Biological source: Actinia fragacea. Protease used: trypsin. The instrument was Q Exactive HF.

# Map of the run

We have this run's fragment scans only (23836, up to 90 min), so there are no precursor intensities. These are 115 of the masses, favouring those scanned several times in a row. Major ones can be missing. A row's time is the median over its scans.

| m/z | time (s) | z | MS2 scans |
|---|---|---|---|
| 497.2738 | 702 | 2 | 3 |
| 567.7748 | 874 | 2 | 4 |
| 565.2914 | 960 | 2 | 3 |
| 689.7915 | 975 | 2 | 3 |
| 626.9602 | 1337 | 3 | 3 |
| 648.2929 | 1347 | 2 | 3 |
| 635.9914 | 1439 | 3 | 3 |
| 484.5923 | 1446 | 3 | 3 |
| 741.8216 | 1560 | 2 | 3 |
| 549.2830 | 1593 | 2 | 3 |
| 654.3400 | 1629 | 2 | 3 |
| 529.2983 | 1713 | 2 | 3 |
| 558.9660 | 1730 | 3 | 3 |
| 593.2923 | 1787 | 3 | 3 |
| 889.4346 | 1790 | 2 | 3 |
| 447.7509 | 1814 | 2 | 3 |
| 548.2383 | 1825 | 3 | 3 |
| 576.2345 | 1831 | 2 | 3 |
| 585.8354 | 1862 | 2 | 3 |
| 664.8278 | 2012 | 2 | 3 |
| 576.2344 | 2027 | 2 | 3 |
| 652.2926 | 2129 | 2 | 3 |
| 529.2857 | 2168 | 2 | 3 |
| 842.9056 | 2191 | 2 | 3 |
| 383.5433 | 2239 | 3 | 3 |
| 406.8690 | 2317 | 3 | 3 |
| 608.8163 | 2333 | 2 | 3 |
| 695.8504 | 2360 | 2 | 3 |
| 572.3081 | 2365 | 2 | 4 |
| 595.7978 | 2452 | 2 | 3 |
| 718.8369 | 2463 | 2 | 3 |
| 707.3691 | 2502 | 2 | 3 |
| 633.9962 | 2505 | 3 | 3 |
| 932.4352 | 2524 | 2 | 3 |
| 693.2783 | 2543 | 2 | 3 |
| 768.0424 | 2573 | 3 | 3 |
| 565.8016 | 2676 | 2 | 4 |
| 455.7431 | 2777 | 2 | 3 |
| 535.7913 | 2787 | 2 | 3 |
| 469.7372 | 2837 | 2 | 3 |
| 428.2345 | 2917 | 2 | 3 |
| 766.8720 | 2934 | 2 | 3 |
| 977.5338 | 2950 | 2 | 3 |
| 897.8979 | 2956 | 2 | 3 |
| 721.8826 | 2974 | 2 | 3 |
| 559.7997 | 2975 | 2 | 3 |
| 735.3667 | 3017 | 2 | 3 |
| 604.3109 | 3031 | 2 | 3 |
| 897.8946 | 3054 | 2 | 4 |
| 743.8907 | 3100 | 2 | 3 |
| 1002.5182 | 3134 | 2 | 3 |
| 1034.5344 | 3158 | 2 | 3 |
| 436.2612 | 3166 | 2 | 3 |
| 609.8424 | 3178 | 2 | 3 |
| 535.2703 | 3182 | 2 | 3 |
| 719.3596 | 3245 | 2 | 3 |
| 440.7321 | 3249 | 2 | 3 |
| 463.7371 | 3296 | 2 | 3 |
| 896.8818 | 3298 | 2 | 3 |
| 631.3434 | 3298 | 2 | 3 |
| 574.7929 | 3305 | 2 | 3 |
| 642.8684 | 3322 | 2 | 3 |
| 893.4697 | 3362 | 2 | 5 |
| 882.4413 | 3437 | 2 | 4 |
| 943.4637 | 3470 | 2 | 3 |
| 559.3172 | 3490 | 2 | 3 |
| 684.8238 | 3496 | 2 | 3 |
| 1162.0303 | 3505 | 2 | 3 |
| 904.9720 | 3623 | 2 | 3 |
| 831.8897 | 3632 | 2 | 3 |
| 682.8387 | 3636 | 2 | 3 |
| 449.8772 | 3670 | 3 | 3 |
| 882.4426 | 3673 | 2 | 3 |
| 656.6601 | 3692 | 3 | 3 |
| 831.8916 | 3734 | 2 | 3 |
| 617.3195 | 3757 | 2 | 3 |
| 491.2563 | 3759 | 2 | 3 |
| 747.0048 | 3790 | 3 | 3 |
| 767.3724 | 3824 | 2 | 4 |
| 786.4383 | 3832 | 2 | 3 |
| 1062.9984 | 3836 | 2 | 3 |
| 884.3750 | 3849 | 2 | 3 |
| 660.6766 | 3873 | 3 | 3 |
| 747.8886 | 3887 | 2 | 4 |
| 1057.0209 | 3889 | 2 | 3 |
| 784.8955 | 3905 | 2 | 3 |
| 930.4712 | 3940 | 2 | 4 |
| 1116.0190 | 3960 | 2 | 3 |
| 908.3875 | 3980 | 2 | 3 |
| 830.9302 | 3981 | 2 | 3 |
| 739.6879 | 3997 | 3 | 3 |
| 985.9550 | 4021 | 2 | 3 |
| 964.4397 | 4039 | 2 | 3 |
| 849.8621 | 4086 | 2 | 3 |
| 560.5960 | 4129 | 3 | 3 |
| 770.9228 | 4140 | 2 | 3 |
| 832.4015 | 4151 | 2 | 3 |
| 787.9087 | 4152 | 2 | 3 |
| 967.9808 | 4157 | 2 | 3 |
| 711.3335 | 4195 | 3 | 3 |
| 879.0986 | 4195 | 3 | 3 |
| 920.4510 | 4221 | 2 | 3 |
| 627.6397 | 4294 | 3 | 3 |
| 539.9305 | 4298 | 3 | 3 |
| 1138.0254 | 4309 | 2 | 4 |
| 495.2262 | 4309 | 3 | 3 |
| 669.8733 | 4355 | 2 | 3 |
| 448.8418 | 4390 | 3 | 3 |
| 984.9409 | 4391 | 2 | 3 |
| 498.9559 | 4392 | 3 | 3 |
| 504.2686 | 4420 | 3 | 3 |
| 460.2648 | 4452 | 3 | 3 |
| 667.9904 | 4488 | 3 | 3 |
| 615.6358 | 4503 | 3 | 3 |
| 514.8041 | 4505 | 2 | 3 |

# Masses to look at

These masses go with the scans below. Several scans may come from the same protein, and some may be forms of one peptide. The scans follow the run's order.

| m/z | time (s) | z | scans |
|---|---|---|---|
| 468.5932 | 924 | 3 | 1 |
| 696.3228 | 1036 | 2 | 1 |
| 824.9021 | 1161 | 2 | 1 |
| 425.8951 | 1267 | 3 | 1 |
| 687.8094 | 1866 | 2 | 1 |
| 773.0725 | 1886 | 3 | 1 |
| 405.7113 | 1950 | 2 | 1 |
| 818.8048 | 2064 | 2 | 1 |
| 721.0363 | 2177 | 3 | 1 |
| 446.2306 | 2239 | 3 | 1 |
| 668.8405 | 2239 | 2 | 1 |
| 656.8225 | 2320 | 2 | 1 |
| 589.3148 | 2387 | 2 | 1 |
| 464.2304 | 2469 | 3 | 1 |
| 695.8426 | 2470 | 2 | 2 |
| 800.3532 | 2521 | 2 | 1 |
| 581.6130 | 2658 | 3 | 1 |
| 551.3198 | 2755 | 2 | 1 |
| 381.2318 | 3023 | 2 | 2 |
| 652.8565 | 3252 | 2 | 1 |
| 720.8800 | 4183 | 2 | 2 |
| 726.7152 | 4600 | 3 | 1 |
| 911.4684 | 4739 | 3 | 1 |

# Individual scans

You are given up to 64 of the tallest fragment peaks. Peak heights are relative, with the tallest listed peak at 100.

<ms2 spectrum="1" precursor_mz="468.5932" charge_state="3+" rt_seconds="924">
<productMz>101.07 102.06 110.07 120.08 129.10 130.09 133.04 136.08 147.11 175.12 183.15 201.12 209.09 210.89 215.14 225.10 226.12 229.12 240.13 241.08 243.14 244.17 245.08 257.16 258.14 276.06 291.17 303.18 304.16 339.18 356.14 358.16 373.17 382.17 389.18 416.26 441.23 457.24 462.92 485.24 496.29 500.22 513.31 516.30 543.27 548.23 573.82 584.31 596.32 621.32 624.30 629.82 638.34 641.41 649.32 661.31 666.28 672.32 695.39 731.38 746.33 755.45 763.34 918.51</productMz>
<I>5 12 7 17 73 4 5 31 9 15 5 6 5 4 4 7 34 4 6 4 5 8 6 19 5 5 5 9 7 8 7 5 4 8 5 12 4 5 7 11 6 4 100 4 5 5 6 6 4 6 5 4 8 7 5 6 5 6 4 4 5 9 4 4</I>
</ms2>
Annotation: 513.31 y4; 136.08 imm Y; 257.16 y4++; 175.12 y1; 102.06 imm E; 416.26 y3; 755.45 y6; 303.18 y2; 638.34 y10++; 356.14 b3-NH3; 641.41 y5; 462.92 precursor-NH3+++; 621.32 a5; 573.82 y9++; 245.08 ED internal; 496.29 y4-NH3; 201.12 DL-CO internal; 240.13 b2-H2O; 243.14 NK internal; 649.32 b5; 258.14 b2; 746.33 b6-NH3; 101.07 imm Q; 358.16 EDL internal; 373.17 b3; 918.51 y7; 629.82 y10-NH3++; 229.12 DL internal; 516.30 y8++
What it could be:
  KEDLYNKPIQR [0.99]
Source protein: Translation elongation factor 2-like (LOC116294198, A0A6P8HY58, Actinia tenebrosa)

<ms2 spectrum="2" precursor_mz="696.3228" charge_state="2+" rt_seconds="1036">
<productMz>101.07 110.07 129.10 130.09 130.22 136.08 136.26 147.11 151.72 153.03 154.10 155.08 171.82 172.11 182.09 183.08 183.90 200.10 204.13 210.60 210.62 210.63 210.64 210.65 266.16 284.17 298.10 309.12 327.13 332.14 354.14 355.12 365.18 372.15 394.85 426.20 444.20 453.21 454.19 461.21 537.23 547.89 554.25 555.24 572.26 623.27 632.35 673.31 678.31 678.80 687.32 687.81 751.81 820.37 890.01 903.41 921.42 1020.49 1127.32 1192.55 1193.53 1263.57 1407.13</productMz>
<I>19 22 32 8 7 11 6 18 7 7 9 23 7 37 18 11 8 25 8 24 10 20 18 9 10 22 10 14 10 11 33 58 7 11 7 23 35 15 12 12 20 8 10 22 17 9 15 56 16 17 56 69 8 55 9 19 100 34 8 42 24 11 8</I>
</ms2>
Annotation: 921.42 y7; 687.81 precursor-NH3++; 355.12 b4-NH3; 687.32 precursor-H2O++; 673.31 y5; 820.37 b8; 1192.55 y10; 172.11 a2; 444.20 y3; 1020.49 y8; 354.14 b4-H2O; 129.10 y1-H2O; 200.10 b2; 284.17 y2; 555.24 b6-NH3; 110.07 imm H; 903.41 y7-H2O; 101.07 a1; 147.11 y1; 182.09 b2-H2O; 572.26 b6; 453.21 b5-H2O; 461.21 y7++; 454.19 b5-NH3; 1263.57 y11; 372.15 b4; 183.08 b2-NH3; 554.25 b6-H2O; 298.10 C[Carbamidomethyl]H internal; 266.16 y2-H2O; 623.27 b11++; 130.09 y1-NH3
What it could be:
  QAGDVTFTQC[Carbamidomethyl]HK [0.99]
Source protein: Serine-arginine protein 55-like (LOC116306158, A0A6P8IXE9, Actinia tenebrosa)

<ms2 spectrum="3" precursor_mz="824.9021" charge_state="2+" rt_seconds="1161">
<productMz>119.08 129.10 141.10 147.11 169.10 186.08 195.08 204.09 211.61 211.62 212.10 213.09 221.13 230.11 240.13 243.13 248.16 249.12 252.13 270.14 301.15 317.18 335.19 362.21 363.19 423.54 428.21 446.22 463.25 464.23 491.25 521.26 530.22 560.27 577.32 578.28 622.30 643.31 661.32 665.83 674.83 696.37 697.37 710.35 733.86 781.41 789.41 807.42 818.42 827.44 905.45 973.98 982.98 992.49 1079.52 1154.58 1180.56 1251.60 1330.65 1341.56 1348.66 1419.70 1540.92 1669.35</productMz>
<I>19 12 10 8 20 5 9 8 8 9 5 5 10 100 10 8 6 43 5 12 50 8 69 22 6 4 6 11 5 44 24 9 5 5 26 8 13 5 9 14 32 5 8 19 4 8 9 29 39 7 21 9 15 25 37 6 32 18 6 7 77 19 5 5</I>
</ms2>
Annotation: 230.11 b2; 1348.66 y14; 301.15 b3; 818.42 y8; 1079.52 y11; 674.83 y14++; 1180.56 y12; 992.49 y10; 905.45 y9; 169.10 AP internal; 710.35 y15++; 1419.70 y15; 1251.60 y13; 665.83 y14-H2O++; 622.30 y6; 270.14 PAT internal; 129.10 y1-H2O; 141.10 AP-CO internal; 240.13 APA internal; 521.26 y5; 147.11 y1; 363.19 y3; 1330.65 y14-H2O; 213.09 b2-NH3; 252.13 PAT-H2O internal; 212.10 b2-H2O
What it could be:
  TQAPATSSSPVTSASEK [0.99]
Source protein: a variant or close relative of Elongation factor 1-delta-like isoform X1 (LOC116290423, A0A6P8HL25, Actinia tenebrosa)

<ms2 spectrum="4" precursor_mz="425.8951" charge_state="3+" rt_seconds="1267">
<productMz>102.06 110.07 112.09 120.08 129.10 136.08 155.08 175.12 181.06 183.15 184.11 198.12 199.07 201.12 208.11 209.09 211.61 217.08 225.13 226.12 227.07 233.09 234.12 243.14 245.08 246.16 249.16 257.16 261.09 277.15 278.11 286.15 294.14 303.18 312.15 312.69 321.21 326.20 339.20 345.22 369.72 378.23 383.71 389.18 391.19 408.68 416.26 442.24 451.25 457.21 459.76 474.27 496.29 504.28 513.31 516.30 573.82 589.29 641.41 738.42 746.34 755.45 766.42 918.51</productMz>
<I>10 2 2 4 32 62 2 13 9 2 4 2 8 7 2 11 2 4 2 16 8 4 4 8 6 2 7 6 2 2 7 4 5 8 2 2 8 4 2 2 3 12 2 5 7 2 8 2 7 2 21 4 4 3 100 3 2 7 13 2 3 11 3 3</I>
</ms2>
Against scan 1, this peptide measures about 128.09 Da lighter. Recurring here: scan 1's y3, y4, y4++, y5, y6, y7, y8++ and y9++. Moved by the same mass: scan 1's b3 to 245.08 (b2 here).
Annotation: 513.31 y4; 136.08 imm Y; 459.76 y7++; 641.41 y5; 175.12 y1; 378.23 y6++; 755.45 y6; 102.06 a1; 227.07 b2-H2O; 243.14 NK internal; 303.18 y2; 416.26 y3; 321.21 y5++; 278.11 YN internal; 451.25 y7-NH3++; 249.16 LY-CO internal; 257.16 y4++; 245.08 b2; 217.08 a2; 496.29 y4-NH3; 286.15 y2-NH3; 369.72 y6-NH3++; 516.30 y8++; 918.51 y7; 312.69 y5-NH3++; 277.15 LY internal; 738.42 y6-NH3; 339.20 PIQ internal; 573.82 y9++; 112.09 imm R-NH3
What it could be:
  EDLYNKPIQR [0.99]
Source protein: Translation elongation factor 2-like (LOC116294198, A0A6P8HY58, Actinia tenebrosa)

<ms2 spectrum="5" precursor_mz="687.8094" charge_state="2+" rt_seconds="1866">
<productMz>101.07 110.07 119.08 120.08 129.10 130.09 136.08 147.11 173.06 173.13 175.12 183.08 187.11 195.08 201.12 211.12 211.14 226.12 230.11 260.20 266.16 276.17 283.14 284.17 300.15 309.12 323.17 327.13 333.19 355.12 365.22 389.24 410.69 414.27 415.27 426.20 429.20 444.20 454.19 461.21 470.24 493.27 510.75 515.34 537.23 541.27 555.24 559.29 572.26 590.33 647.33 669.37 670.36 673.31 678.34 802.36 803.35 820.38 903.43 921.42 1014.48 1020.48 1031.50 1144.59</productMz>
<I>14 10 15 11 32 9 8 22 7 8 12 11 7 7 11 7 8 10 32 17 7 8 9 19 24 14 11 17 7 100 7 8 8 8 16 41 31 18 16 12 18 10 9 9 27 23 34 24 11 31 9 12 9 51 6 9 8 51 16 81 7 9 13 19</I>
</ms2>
Relative to scan 2, this peptide measures about 17.03 Da lighter. Recurring here: scan 2's y1, y2, y3, y5, y7, y7++ and y8. Moved by the same mass: that scan's b2 to 183.08, b4 to 355.12, b6 to 555.24, b8 to 803.35.
Annotation: 355.12 b4; 921.42 y7; 673.31 y5; 820.38 y6; 426.20 a5; 555.24 b6; 129.10 y1-H2O; 230.11 TQ internal; 537.23 b6-H2O; 147.11 y1; 284.17 y2; 444.20 y3; 327.13 a4; 454.19 b5; 101.07 imm Q; 461.21 y7++; 183.08 b2; 120.08 imm F; 572.26 y4; 201.12 VT internal; 110.07 imm H; 1020.48 y8; 130.09 y1-NH3; 510.75 y8++; 802.36 y6-H2O; 410.69 y6++; 173.13 VT-CO internal; 803.35 b8; 266.16 y2-H2O; 173.06 GD internal
What it could be:
  [Gln->pyro-Glu]-QAGDVTFTQC[Carbamidomethyl]HK [0.99]
Source protein: Serine-arginine protein 55-like (LOC116306158, A0A6P8IXE9, Actinia tenebrosa)

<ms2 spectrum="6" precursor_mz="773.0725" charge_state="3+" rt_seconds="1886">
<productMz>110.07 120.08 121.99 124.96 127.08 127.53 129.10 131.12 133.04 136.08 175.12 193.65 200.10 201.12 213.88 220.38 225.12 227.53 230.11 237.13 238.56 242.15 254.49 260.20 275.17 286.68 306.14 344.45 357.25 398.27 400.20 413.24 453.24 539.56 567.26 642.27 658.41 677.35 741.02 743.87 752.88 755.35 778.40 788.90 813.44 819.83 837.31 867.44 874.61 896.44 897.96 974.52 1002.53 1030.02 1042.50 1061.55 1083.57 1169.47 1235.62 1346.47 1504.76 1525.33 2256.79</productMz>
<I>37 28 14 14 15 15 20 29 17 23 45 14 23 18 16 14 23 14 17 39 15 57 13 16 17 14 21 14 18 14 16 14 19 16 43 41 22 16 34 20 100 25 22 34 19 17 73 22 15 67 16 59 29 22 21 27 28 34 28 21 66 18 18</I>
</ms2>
Annotation: 752.88 y15++; 1504.76 y15; 974.52 y9; 242.15 b2; 175.12 y1; 1235.62 y12; 1061.55 y10; 225.12 b2-NH3; 1030.02 y21-NH3++; 867.44 y18++; 778.40 y7; 743.87 y15-H2O++; 813.44 b8; 453.24 b4-H2O; 230.11 SAA internal; 677.35 y6
What it could be:
  IQQTLSAAPATSSSPVTSASEKR [0.90]
Source protein: Elongation factor 1-delta-like isoform X1 (LOC116290423, A0A6P8HL25, Actinia tenebrosa)

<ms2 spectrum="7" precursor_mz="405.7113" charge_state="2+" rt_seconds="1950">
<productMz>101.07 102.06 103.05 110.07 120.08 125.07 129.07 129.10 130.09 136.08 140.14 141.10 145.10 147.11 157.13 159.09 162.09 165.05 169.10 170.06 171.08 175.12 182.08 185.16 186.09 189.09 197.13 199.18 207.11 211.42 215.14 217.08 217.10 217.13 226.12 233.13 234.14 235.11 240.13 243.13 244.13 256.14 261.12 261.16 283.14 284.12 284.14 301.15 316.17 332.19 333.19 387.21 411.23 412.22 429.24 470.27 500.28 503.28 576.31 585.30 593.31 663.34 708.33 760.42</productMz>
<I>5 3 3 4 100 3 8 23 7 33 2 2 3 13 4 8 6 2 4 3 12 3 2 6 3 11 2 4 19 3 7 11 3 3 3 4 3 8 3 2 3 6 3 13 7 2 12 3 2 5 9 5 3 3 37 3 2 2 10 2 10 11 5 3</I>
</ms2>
Annotation: 120.08 imm F; 429.24 y4; 129.10 y1-H2O; 207.11 a2; 147.11 y1; 261.16 y2; 663.34 y6; 576.31 y5; 235.11 b2; 283.14 PAN internal; 130.09 y1-NH3; 332.19 y3; 169.10 PA internal; 186.09 AN internal; 244.13 y2-NH3; 412.22 y4-NH3; 217.10 b2-H2O; 411.23 y4-H2O; 316.17 FPA internal; 141.10 PA-CO internal
What it could be:
  FSFPANK [0.99]
Source protein: Major vault protein (LOC116290889, A0A6P8HMK9, Actinia tenebrosa)

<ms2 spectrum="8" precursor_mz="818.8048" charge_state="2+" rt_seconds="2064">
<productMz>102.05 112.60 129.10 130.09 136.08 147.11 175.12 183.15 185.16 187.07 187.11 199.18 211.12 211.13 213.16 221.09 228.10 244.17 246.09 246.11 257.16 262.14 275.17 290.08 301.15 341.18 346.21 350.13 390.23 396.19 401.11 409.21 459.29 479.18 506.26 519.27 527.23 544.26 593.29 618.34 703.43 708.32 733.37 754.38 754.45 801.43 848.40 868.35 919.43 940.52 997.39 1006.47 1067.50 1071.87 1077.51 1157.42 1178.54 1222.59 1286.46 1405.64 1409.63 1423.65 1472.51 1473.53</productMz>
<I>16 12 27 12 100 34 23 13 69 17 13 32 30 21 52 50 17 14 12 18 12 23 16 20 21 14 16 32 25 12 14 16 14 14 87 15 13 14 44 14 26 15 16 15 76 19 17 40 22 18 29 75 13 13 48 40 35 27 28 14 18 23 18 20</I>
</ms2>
Annotation: nothing assigned
What it could be: unknown

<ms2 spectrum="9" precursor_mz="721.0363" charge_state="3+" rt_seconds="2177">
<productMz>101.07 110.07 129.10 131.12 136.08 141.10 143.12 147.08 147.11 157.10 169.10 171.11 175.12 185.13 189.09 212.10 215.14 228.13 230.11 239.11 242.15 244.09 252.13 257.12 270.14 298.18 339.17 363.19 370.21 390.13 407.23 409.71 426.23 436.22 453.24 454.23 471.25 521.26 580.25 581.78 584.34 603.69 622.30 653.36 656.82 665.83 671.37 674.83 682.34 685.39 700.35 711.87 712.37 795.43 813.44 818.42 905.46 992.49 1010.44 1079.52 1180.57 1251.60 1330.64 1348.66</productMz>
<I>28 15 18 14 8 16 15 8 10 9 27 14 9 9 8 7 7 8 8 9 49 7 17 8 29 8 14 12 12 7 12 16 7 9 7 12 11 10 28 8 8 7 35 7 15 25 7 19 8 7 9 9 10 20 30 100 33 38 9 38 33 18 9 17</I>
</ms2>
Compared with scan 6, the neutral mass is about 156.11 Da lighter. The peaks in common include scan 6's b2 and b8. Moved by the same mass: that scan's y6 to 521.26 (y5 here), y7 to 622.30 (y6 here), y9 to 818.42 (y8 here), y10 to 905.46 (y9 here), y12 to 1079.52 (y11 here).
Annotation: 818.42 y8; 242.15 b2; 992.49 y10; 1079.52 y11; 622.30 y6; 905.46 y9; 1180.57 y12; 813.44 b8; 270.14 PAT internal; 101.07 imm Q; 169.10 AP internal; 665.83 y14-H2O++; 795.43 b8-H2O; 674.83 y14++; 1251.60 y13; 129.10 y1-H2O; 1348.66 y14; 252.13 PAT-H2O internal; 409.71 y8++; 141.10 AP-CO internal; 370.21 b3; 454.23 b4-NH3; 363.19 y3; 471.25 b4; 521.26 y5; 147.11 y1; 1330.64 y14-H2O; 581.78 y12-H2O++; 189.09 TS internal; 257.12 QQ internal; 298.18 PVT internal; 230.11 QT internal; 584.34 b5; 215.14 TL internal; 671.37 b6; 653.36 b6-H2O; 212.10 QT-H2O internal; 453.24 b4-H2O
What it could be:
  IQQTLSAAPATSSSPVTSASEK [0.99]
Source protein: Elongation factor 1-delta-like isoform X1 (LOC116290423, A0A6P8HL25, Actinia tenebrosa)

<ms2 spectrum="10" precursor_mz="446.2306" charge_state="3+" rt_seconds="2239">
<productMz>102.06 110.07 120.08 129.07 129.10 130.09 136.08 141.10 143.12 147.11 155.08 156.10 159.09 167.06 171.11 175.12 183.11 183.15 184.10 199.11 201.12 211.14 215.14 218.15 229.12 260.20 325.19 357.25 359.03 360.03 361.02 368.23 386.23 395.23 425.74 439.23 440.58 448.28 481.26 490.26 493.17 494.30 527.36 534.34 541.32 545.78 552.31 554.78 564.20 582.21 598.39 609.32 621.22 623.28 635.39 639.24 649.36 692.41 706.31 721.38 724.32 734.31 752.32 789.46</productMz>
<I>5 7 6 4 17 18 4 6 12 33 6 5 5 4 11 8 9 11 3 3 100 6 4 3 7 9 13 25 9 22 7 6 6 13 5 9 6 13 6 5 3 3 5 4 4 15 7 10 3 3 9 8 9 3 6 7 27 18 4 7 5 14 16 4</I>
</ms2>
Annotation: 201.12 a2; 147.11 y1; 357.25 y3; 130.09 y1-NH3; 129.10 y1-H2O; 545.78 y10-H2O++; 143.12 GI-CO internal; 183.15 IP-CO internal; 171.11 GI internal; 554.78 y10++; 598.39 y6; 260.20 y2; 229.12 b2; 110.07 imm H; 211.14 IP internal; 368.23 y7++; 481.26 y9-H2O++; 102.06 imm E; 425.74 y8++; 490.26 y9++; 527.36 y5; 129.07 AG internal
What it could be:
  DLEEDHAGIPLK [0.99]
Source protein: Translation elongation factor 2-like (LOC116294198, A0A6P8HY58, Actinia tenebrosa)

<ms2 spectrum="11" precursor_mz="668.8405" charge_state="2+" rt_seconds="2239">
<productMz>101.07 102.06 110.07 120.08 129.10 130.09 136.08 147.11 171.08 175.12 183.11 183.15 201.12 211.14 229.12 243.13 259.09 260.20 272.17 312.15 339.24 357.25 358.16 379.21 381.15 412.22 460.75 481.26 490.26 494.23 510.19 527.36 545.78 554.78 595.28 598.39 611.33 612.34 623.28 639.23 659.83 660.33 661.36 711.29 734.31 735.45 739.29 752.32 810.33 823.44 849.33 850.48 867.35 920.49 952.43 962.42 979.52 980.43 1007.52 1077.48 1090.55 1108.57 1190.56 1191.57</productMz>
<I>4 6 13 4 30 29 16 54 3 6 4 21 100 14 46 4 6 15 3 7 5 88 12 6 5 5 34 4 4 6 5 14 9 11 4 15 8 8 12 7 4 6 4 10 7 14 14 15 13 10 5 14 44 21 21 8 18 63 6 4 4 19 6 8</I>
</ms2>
Same neutral mass as scan 10, at another charge and at about the same time. Shared peaks include that scan's b2, y1, y2, y3, y5, y6, y9++ and y10++.
Annotation: 201.12 a2; 357.25 y3; 980.43 b9; 147.11 y1; 229.12 b2; 867.35 b8; 129.10 y1-H2O; 130.09 y1-NH3; 183.15 IP-CO internal; 952.43 a9; 1108.57 y10; 979.52 y9; 260.20 y2; 598.39 y6; 735.45 y7; 211.14 IP internal; 739.29 b6; 850.48 y8; 527.36 y5; 810.33 b7; 110.07 imm H; 358.16 b3; 554.78 y10++; 711.29 a6; 545.78 y10-H2O++; 962.42 b9-H2O; 1191.57 b11 isotope; 611.33 y11++; 102.06 imm E; 660.33 precursor-H2O++ isotope; 1190.56 b11; 259.09 EE internal; 379.21 HAGI internal; 381.15 DHAG internal; 339.24 y3-H2O; 849.33 b8-H2O; 1077.48 b10; 1090.55 y10-H2O; 659.83 precursor-H2O++; 481.26 y9-H2O++; 490.26 y9++; 243.13 LE internal
What it could be:
  DLEEDHAGIPLK [0.99]
Source protein: Translation elongation factor 2-like (LOC116294198, A0A6P8HY58, Actinia tenebrosa)

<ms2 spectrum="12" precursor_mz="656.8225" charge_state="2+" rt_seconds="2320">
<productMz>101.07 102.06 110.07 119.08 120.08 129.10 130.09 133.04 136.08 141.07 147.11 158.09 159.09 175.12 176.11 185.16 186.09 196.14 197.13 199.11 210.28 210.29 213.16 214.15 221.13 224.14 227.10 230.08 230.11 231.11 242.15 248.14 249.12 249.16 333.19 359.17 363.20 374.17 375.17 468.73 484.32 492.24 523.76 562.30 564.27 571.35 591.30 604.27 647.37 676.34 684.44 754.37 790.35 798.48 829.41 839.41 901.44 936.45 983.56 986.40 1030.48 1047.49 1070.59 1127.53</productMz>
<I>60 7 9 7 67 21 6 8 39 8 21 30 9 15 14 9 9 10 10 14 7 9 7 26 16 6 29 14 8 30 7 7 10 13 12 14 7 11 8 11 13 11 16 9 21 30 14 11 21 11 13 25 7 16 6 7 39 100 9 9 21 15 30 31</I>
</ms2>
Annotation: 936.45 y7; 120.08 imm F; 101.07 imm Q; 136.08 imm Y; 231.11 b2-H2O; 129.10 y1-H2O; 147.11 y1; 523.76 y8-H2O++; 221.13 a2; 1047.49 y8-NH3; 359.17 b3-H2O; 333.19 y2; 468.73 y7++; 604.27 PYNTQ internal; 676.34 y5; 249.12 b2; 562.30 y4; 159.09 imm W; 375.17 PYN internal; 790.35 PYNTQW internal; 839.41 y6; 130.09 y1-NH3
What it could be:
  FTQPYNTQWK [0.99]
Source protein: Serine-arginine protein 55-like (LOC116306158, A0A6P8IXE9, Actinia tenebrosa)

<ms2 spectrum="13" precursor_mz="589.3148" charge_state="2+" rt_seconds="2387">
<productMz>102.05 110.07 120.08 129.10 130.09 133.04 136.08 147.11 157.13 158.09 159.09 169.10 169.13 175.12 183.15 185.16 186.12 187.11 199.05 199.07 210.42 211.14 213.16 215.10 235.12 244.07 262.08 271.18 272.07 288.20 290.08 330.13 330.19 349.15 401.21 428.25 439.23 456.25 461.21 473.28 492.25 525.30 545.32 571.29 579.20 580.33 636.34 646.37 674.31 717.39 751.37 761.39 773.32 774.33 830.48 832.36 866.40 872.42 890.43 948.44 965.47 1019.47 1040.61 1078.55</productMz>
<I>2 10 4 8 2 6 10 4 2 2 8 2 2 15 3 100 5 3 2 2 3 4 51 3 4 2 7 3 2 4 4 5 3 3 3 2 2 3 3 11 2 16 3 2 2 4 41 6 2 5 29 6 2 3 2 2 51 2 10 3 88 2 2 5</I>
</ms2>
Annotation: 185.16 a2; 965.47 y8; 213.16 b2; 866.40 y7; 636.34 y5; 751.37 y6; 175.12 y1; 473.28 y4; 136.08 imm Y; 1078.55 y9; 330.13 VDD internal; 288.20 y2; 215.10 VD internal; 187.11 VD-CO internal; 948.44 y8-NH3; 271.18 y2-NH3; 349.15 YGQ internal; 456.25 y4-NH3; 158.09 y1-NH3
What it could be:
  VIVDDYGQIR [0.99]
Source protein: Major vault protein (LOC116290889, A0A6P8HMK9, Actinia tenebrosa)
Apparently also in the isolation window: C[Carbamidomethyl]EEDTAWLR, 2+, precursor 590.26. Ions: 290.08 b2; 545.32 y4; 646.37 y5; 761.39 y6; 890.43 y7; 1019.47 y8

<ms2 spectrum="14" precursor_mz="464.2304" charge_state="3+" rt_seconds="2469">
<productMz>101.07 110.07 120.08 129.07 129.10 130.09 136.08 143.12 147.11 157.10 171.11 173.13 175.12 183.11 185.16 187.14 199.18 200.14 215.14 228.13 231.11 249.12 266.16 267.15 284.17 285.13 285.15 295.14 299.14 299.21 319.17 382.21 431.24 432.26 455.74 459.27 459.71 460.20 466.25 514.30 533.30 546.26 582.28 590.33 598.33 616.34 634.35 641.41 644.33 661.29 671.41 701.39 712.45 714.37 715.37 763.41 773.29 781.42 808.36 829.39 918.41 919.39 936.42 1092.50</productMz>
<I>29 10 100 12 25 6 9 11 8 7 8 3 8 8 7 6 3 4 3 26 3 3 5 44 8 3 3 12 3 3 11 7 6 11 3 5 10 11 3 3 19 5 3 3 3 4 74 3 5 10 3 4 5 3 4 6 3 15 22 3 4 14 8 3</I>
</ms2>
Annotation: 120.08 imm F; 101.07 a2; 228.13 b3; 129.10 y1-H2O; 808.36 y6; 919.39 y7-NH3; 129.07 b2; 143.12 AV-CO internal; 460.20 y7-NH3++; 661.29 y5; 110.07 imm H; 459.71 y7-H2O++; 171.11 AV internal; 936.42 y7; 147.11 y1; 284.17 y2; 157.10 GV internal; 431.24 y3; 130.09 y1-NH3; 546.26 y4; 266.16 y2-H2O; 918.41 y7-H2O; 200.14 a3; 582.28 y10++; 285.15 GVQ internal; 1092.50 y9; 285.13 FH internal
What it could be:
  GAVAGVQFDDFHK [0.99]
Source protein: Major vault protein (LOC116290889, A0A6P8HMK9, Actinia tenebrosa)

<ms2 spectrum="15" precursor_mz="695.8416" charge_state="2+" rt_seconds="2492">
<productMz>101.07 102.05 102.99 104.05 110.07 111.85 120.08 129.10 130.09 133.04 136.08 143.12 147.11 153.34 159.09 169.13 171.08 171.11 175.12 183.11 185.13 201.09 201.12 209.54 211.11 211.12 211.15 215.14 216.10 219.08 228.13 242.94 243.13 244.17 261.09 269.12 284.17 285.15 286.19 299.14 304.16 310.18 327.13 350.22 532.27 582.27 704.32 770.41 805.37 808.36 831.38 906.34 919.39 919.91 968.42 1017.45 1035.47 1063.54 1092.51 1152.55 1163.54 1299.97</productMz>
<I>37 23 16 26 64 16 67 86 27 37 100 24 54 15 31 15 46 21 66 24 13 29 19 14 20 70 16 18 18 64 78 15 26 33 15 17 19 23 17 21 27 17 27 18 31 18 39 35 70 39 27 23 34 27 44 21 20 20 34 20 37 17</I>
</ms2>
The same neutral mass as scan 14, at another charge and at about the same time. The peaks in common include that scan's b3, y1, y2, y6, y9 and y10++.
Annotation: 129.10 y1-H2O; 228.13 b3; 120.08 imm F; 110.07 imm H; 147.11 y1; 808.36 y6; 1163.54 y10; 101.07 a2; 1092.51 y9; 919.39 y7-NH3; 130.09 y1-NH3; 285.15 GVQ internal; 1035.47 y8; 284.17 y2; 582.27 y10++
What it could be:
  GAVAGVQFDDFHK [0.99]
Source protein: Major vault protein (LOC116290889, A0A6P8HMK9, Actinia tenebrosa)

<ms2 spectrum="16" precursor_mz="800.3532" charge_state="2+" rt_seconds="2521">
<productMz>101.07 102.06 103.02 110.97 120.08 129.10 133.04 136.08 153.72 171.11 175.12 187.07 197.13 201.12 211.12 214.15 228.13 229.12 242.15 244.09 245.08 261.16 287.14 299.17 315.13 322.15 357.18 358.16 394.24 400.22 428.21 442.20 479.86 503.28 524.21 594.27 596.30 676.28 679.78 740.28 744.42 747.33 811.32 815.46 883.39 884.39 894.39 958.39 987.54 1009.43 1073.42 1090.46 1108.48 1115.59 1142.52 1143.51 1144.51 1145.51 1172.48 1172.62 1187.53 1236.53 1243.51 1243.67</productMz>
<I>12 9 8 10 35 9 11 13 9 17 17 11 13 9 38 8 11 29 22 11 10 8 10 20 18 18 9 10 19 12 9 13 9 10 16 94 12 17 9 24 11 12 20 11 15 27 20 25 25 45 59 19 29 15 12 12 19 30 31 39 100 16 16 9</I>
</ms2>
Annotation: 1073.42 y9; 1009.43 y9-CH4SO; 120.08 imm F; 1172.48 y10; 1145.51 b12-H2O; 1108.48 y10-CH4SO; 958.39 y8; 740.28 y6; 894.39 y8-CH4SO; 811.32 y7; 315.13 GEGA internal; 322.15 y2; 676.28 y6-CH4SO; 171.11 b2; 175.12 y1; 524.21 y4; 1243.51 y11; 747.33 y7-CH4SO; 400.22 a5; 228.13 GAV internal; 244.09 GEG internal; 102.06 imm E; 357.18 b4; 428.21 b5
What it could be:
  IGEGAVDFASESDM[Oxidation]R [0.99]
Source protein: Serine-arginine protein 55-like (LOC116306158, A0A6P8IXE9, Actinia tenebrosa)
Apparently also in the isolation window: LDEAGGATAAQLELNK, 2+, precursor 800.91. Ions: 229.12 b2; 261.16 y2; 358.16 b3; 503.28 y4; 744.42 y6; 815.46 y7; 987.54 y9; 1115.59 y11; 1172.62 y12

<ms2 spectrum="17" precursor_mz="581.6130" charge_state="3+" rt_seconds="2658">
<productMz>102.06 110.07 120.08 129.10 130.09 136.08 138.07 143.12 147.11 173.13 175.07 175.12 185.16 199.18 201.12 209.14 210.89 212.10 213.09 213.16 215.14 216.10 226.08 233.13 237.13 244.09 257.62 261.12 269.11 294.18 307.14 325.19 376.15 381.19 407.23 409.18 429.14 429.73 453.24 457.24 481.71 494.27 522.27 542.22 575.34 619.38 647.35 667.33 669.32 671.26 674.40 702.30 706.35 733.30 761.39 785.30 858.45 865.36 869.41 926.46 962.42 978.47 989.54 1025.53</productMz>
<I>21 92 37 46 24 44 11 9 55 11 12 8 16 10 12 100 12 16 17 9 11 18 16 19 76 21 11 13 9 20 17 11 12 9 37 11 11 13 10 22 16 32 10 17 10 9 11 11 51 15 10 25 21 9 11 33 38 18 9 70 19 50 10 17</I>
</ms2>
Annotation: 110.07 imm H; 147.11 y1; 978.47 y8; 129.10 y1-H2O; 136.08 imm Y; 130.09 y1-NH3; 102.06 imm E; 244.09 b2; 706.35 y12-NH3++; 216.10 a2; 226.08 b2-H2O; 667.33 y5; 409.18 AEAH internal
What it could be:
  NEAEAHIPDVYEEVK [0.90]
Source protein: Major vault protein (LOC116290889, A0A6P8HMK9, Actinia tenebrosa)

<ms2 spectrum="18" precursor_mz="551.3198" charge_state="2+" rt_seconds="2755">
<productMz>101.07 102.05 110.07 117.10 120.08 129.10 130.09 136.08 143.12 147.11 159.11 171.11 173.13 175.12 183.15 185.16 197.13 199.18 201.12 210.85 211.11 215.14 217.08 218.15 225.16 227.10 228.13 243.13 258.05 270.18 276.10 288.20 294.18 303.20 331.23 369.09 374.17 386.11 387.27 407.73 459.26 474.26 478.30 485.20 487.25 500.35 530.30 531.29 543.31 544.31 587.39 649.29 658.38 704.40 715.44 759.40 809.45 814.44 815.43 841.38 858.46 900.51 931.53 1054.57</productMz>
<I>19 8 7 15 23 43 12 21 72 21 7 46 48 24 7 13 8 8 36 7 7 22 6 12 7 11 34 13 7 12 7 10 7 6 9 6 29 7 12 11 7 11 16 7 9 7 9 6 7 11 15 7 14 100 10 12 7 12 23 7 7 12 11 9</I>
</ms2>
Annotation: 704.40 y6; 143.12 a2; 171.11 b2; 129.10 y1-H2O; 201.12 y2-NH3; 228.13 VQ internal; 374.17 PEF internal; 120.08 imm F; 815.43 y7-NH3; 147.11 y1; 101.07 imm Q; 478.30 y4; 130.09 y1-NH3; 270.18 b3; 218.15 y2; 814.44 y7-H2O; 407.73 y7-H2O++; 931.53 y8; 227.10 PE internal; 487.25 PEFI internal; 331.23 y3; 102.05 imm E
What it could be:
  GIVQPEFIAK [0.99]
Source protein: 15-hydroxyprostaglandin dehydrogenase [NAD(+)] (LOC116289813, A0A6P8H836, Actinia tenebrosa)

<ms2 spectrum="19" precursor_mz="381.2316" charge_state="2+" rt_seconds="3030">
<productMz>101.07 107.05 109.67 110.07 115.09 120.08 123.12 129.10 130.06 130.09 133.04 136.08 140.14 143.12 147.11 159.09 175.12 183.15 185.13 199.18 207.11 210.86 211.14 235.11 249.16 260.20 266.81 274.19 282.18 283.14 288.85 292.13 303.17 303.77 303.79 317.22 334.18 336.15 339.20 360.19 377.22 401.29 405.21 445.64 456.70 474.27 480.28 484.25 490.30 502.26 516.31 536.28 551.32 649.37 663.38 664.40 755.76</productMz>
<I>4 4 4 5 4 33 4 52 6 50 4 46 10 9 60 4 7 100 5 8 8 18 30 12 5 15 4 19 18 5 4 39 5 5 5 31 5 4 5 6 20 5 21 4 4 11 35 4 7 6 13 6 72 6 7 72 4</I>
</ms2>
Annotation: 183.15 a2; 664.40 y6; 551.32 y5; 147.11 y1; 129.10 y1-H2O; 130.09 y1-NH3; 136.08 imm Y; 292.13 AYG internal; 480.28 y4; 317.22 y3; 211.14 b2; 405.21 IAYG internal; 282.18 b3; 260.20 y2; 235.11 AY internal; 474.27 a5; 207.11 AY-CO internal; 502.26 b5; 185.13 IA internal; 334.18 YGI internal; 484.25 b5-H2O
What it could be:
  PIAYGIK [0.95]
Source protein: Elongation factor 1-delta-like isoform X1 (LOC116290423, A0A6P8HL25, Actinia tenebrosa)

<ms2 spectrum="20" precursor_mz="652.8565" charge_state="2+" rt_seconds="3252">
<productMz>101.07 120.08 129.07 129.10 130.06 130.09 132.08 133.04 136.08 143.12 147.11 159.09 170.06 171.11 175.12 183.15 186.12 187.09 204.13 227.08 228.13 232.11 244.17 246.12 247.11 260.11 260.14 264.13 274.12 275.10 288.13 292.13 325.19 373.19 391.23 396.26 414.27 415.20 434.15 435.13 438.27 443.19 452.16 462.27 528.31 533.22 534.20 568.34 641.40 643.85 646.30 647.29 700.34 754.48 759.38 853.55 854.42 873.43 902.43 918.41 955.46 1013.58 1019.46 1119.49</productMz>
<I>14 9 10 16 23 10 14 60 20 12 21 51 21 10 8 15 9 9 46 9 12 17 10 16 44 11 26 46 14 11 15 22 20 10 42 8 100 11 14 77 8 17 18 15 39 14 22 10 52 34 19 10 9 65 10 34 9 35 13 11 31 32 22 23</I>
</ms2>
Annotation: 414.27 y4; 435.13 b3-NH3; 754.48 y7; 133.04 imm C(cam); 641.40 y6; 264.13 a2; 204.13 y2; 528.31 y5; 873.43 b7-H2O; 643.85 precursor-H2O++; 853.55 y8; 1013.58 y9; 292.13 b2; 534.20 b4-NH3; 147.11 y1; 325.19 LNP internal; 136.08 imm Y; 646.30 b5-H2O; 452.16 b3; 232.11 C[Carbamidomethyl]V-CO internal; 129.10 y1-H2O; 101.07 a1; 434.15 b3-H2O; 533.22 b4-H2O; 274.12 b2-H2O; 143.12 IG-CO internal; 228.13 LN internal; 260.11 C[Carbamidomethyl]V internal; 275.10 b2-NH3; 759.38 b6-H2O; 171.11 IG internal; 130.09 y1-NH3; 373.19 C[Carbamidomethyl]VI internal; 647.29 b5-NH3; 186.12 y2-H2O; 438.27 ILNP internal; 396.26 y4-H2O
What it could be:
  QYC[Carbamidomethyl]VILNPIGK [0.99]
Source protein: Major vault protein (LOC116290889, A0A6P8HMK9, Actinia tenebrosa)

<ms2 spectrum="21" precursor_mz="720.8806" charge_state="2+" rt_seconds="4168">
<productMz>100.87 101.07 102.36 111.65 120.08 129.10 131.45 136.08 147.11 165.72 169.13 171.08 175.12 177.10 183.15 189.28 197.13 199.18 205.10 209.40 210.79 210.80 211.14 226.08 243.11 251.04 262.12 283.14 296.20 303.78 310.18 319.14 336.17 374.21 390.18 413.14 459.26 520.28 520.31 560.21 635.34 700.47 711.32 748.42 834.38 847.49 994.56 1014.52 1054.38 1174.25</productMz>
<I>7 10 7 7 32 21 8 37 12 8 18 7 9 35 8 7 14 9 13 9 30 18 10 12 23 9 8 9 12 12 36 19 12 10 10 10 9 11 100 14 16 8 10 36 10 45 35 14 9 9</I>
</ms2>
Annotation: 520.31 y4; 847.49 y7; 136.08 imm Y; 310.18 y2; 748.42 y6; 994.56 y8; 177.10 a2; 120.08 imm F; 243.11 NQ internal; 129.10 y1-H2O; 319.14 b3; 635.34 y5; 205.10 b2; 147.11 y1; 211.14 PI internal; 374.21 PIY internal; 101.07 imm Q; 390.18 FNQ internal; 183.15 PI-CO internal; 262.12 FN internal
What it could be:
  GFNQFVLDPIYK [0.99]
Source protein: Translation elongation factor 2-like (LOC116294198, A0A6P8HY58, Actinia tenebrosa)

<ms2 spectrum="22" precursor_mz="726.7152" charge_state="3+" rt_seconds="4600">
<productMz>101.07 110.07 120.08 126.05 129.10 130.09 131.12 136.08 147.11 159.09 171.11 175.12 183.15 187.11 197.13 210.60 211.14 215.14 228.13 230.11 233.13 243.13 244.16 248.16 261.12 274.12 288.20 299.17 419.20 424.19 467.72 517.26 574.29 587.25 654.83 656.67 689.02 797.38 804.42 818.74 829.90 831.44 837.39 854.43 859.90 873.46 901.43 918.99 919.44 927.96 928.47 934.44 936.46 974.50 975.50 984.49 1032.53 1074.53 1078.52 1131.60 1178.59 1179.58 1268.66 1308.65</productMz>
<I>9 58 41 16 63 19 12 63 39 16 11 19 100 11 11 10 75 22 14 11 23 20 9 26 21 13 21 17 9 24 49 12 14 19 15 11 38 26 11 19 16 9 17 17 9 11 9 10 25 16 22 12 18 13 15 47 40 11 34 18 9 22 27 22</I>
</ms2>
Annotation: 183.15 a2; 211.14 b2; 136.08 imm Y; 129.10 y1-H2O; 110.07 imm H; 984.49 y16++; 1032.53 y9; 147.11 y1; 689.02 y17+++; 1268.66 y11; 797.38 b6; 248.16 y2; 919.44 y8; 424.19 PYY internal; 233.13 PY-CO internal; 261.12 PY internal; 130.09 y1-NH3; 587.25 PYYY internal; 1131.60 y10; 854.43 y14++; 837.39 PYYYIH internal; 656.67 y16+++; 804.42 y7; 101.07 imm Q
What it could be:
  IPPYYYIHVLDQNTNVTK [0.99]
Source protein: Major vault protein (LOC116290889, A0A6P8HMK9, Actinia tenebrosa)

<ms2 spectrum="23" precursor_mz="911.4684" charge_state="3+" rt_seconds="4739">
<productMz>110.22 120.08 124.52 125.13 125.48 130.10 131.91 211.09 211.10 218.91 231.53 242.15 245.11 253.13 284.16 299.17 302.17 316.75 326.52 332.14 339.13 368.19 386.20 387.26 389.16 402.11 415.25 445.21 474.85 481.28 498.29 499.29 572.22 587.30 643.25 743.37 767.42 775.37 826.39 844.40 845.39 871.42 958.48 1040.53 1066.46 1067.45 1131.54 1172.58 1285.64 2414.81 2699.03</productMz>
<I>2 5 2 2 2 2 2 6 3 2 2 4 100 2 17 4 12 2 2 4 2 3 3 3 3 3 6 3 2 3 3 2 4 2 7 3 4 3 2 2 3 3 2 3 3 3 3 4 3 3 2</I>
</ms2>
Annotation: 245.11 y2; 284.16 b3-H2O; 302.17 b3; 415.25 b4; 120.08 imm F; 299.17 QGL internal; 332.14 y3; 1172.58 b12; 242.15 IGA internal; 775.37 b8; 1285.64 b13; 1040.53 b11-H2O; 389.16 y4; 498.29 b5-H2O; 743.37 y8; 387.26 a4; 844.40 b9-H2O
What it could be:
  STLITDGSSPVNLFSTAQGLIGALGSPE [0.90]
Source protein: Major vault protein (LOC116290889, A0A6P8HMK9, Actinia tenebrosa)

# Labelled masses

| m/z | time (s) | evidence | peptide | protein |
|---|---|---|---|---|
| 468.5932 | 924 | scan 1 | KEDLYNKPIQR | Translation elongation factor 2-like (A0A6P8HY58) |
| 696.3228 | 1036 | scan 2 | QAGDVTFTQC[Carbamidomethyl]HK | Serine-arginine protein 55-like (A0A6P8IXE9) |
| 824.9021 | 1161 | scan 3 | TQAPATSSSPVTSASEK | a variant or close relative of Elongation factor 1-delta-like isoform X1 (A0A6P8HL25) |
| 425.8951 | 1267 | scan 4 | EDLYNKPIQR | Translation elongation factor 2-like (A0A6P8HY58) |
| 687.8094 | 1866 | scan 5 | [Gln->pyro-Glu]-QAGDVTFTQC[Carbamidomethyl]HK | Serine-arginine protein 55-like (A0A6P8IXE9) |
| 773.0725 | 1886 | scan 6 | IQQTLSAAPATSSSPVTSASEKR | Elongation factor 1-delta-like isoform X1 (A0A6P8HL25) |
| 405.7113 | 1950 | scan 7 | FSFPANK | Major vault protein (A0A6P8HMK9) |
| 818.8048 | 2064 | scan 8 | unlabelled | - |
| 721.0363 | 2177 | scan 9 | IQQTLSAAPATSSSPVTSASEK | Elongation factor 1-delta-like isoform X1 (A0A6P8HL25) |
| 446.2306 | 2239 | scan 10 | DLEEDHAGIPLK | Translation elongation factor 2-like (A0A6P8HY58) |
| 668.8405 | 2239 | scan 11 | DLEEDHAGIPLK | Translation elongation factor 2-like (A0A6P8HY58) |
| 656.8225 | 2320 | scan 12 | FTQPYNTQWK | Serine-arginine protein 55-like (A0A6P8IXE9) |
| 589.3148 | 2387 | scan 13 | VIVDDYGQIR | Major vault protein (A0A6P8HMK9) |
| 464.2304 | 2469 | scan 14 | GAVAGVQFDDFHK | Major vault protein (A0A6P8HMK9) |
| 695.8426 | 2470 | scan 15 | GAVAGVQFDDFHK | Major vault protein (A0A6P8HMK9) |
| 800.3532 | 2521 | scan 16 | IGEGAVDFASESDM[Oxidation]R | Serine-arginine protein 55-like (A0A6P8IXE9) |
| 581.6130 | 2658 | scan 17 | NEAEAHIPDVYEEVK | Major vault protein (A0A6P8HMK9) |
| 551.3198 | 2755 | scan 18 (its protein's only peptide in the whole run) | GIVQPEFIAK | 15-hydroxyprostaglandin dehydrogenase [NAD(+)] (A0A6P8H836) (rests on one peptide) |
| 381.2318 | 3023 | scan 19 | PIAYGIK | Elongation factor 1-delta-like isoform X1 (A0A6P8HL25) |
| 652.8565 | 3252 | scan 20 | QYC[Carbamidomethyl]VILNPIGK | Major vault protein (A0A6P8HMK9) |
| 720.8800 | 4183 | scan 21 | GFNQFVLDPIYK | Translation elongation factor 2-like (A0A6P8HY58) |
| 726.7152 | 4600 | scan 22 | IPPYYYIHVLDQNTNVTK | Major vault protein (A0A6P8HMK9) |
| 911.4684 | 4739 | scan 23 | STLITDGSSPVNLFSTAQGLIGALGSPE | Major vault protein (A0A6P8HMK9) |

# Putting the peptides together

- Scans 1, 4, 10, 11 and 21: 4 peptides of Translation elongation factor 2-like (LOC116294198, A0A6P8HY58, Actinia tenebrosa). These scans cover residues 271-282, 422-432 and 543-554 of its 841 residues.
- Scans 2, 5, 12 and 16: 3 peptides of Serine-arginine protein 55-like (LOC116306158, A0A6P8IXE9, Actinia tenebrosa). These scans cover residues 104-113, 134-145 and 148-162 of its 245 residues.
- Scans 3, 6, 9 and 19: 4 peptides of Elongation factor 1-delta-like isoform X1 (LOC116290423, A0A6P8HL25, Actinia tenebrosa) or of its close relatives.
- Scans 7, 13, 14, 15, 17, 20, 22 and 23: 7 peptides of Major vault protein (LOC116290889, A0A6P8HMK9, Actinia tenebrosa). These scans cover residues 14-31, 78-87, 259-273, 285-295, 608-620, 643-649 and 846-873 of its 873 residues.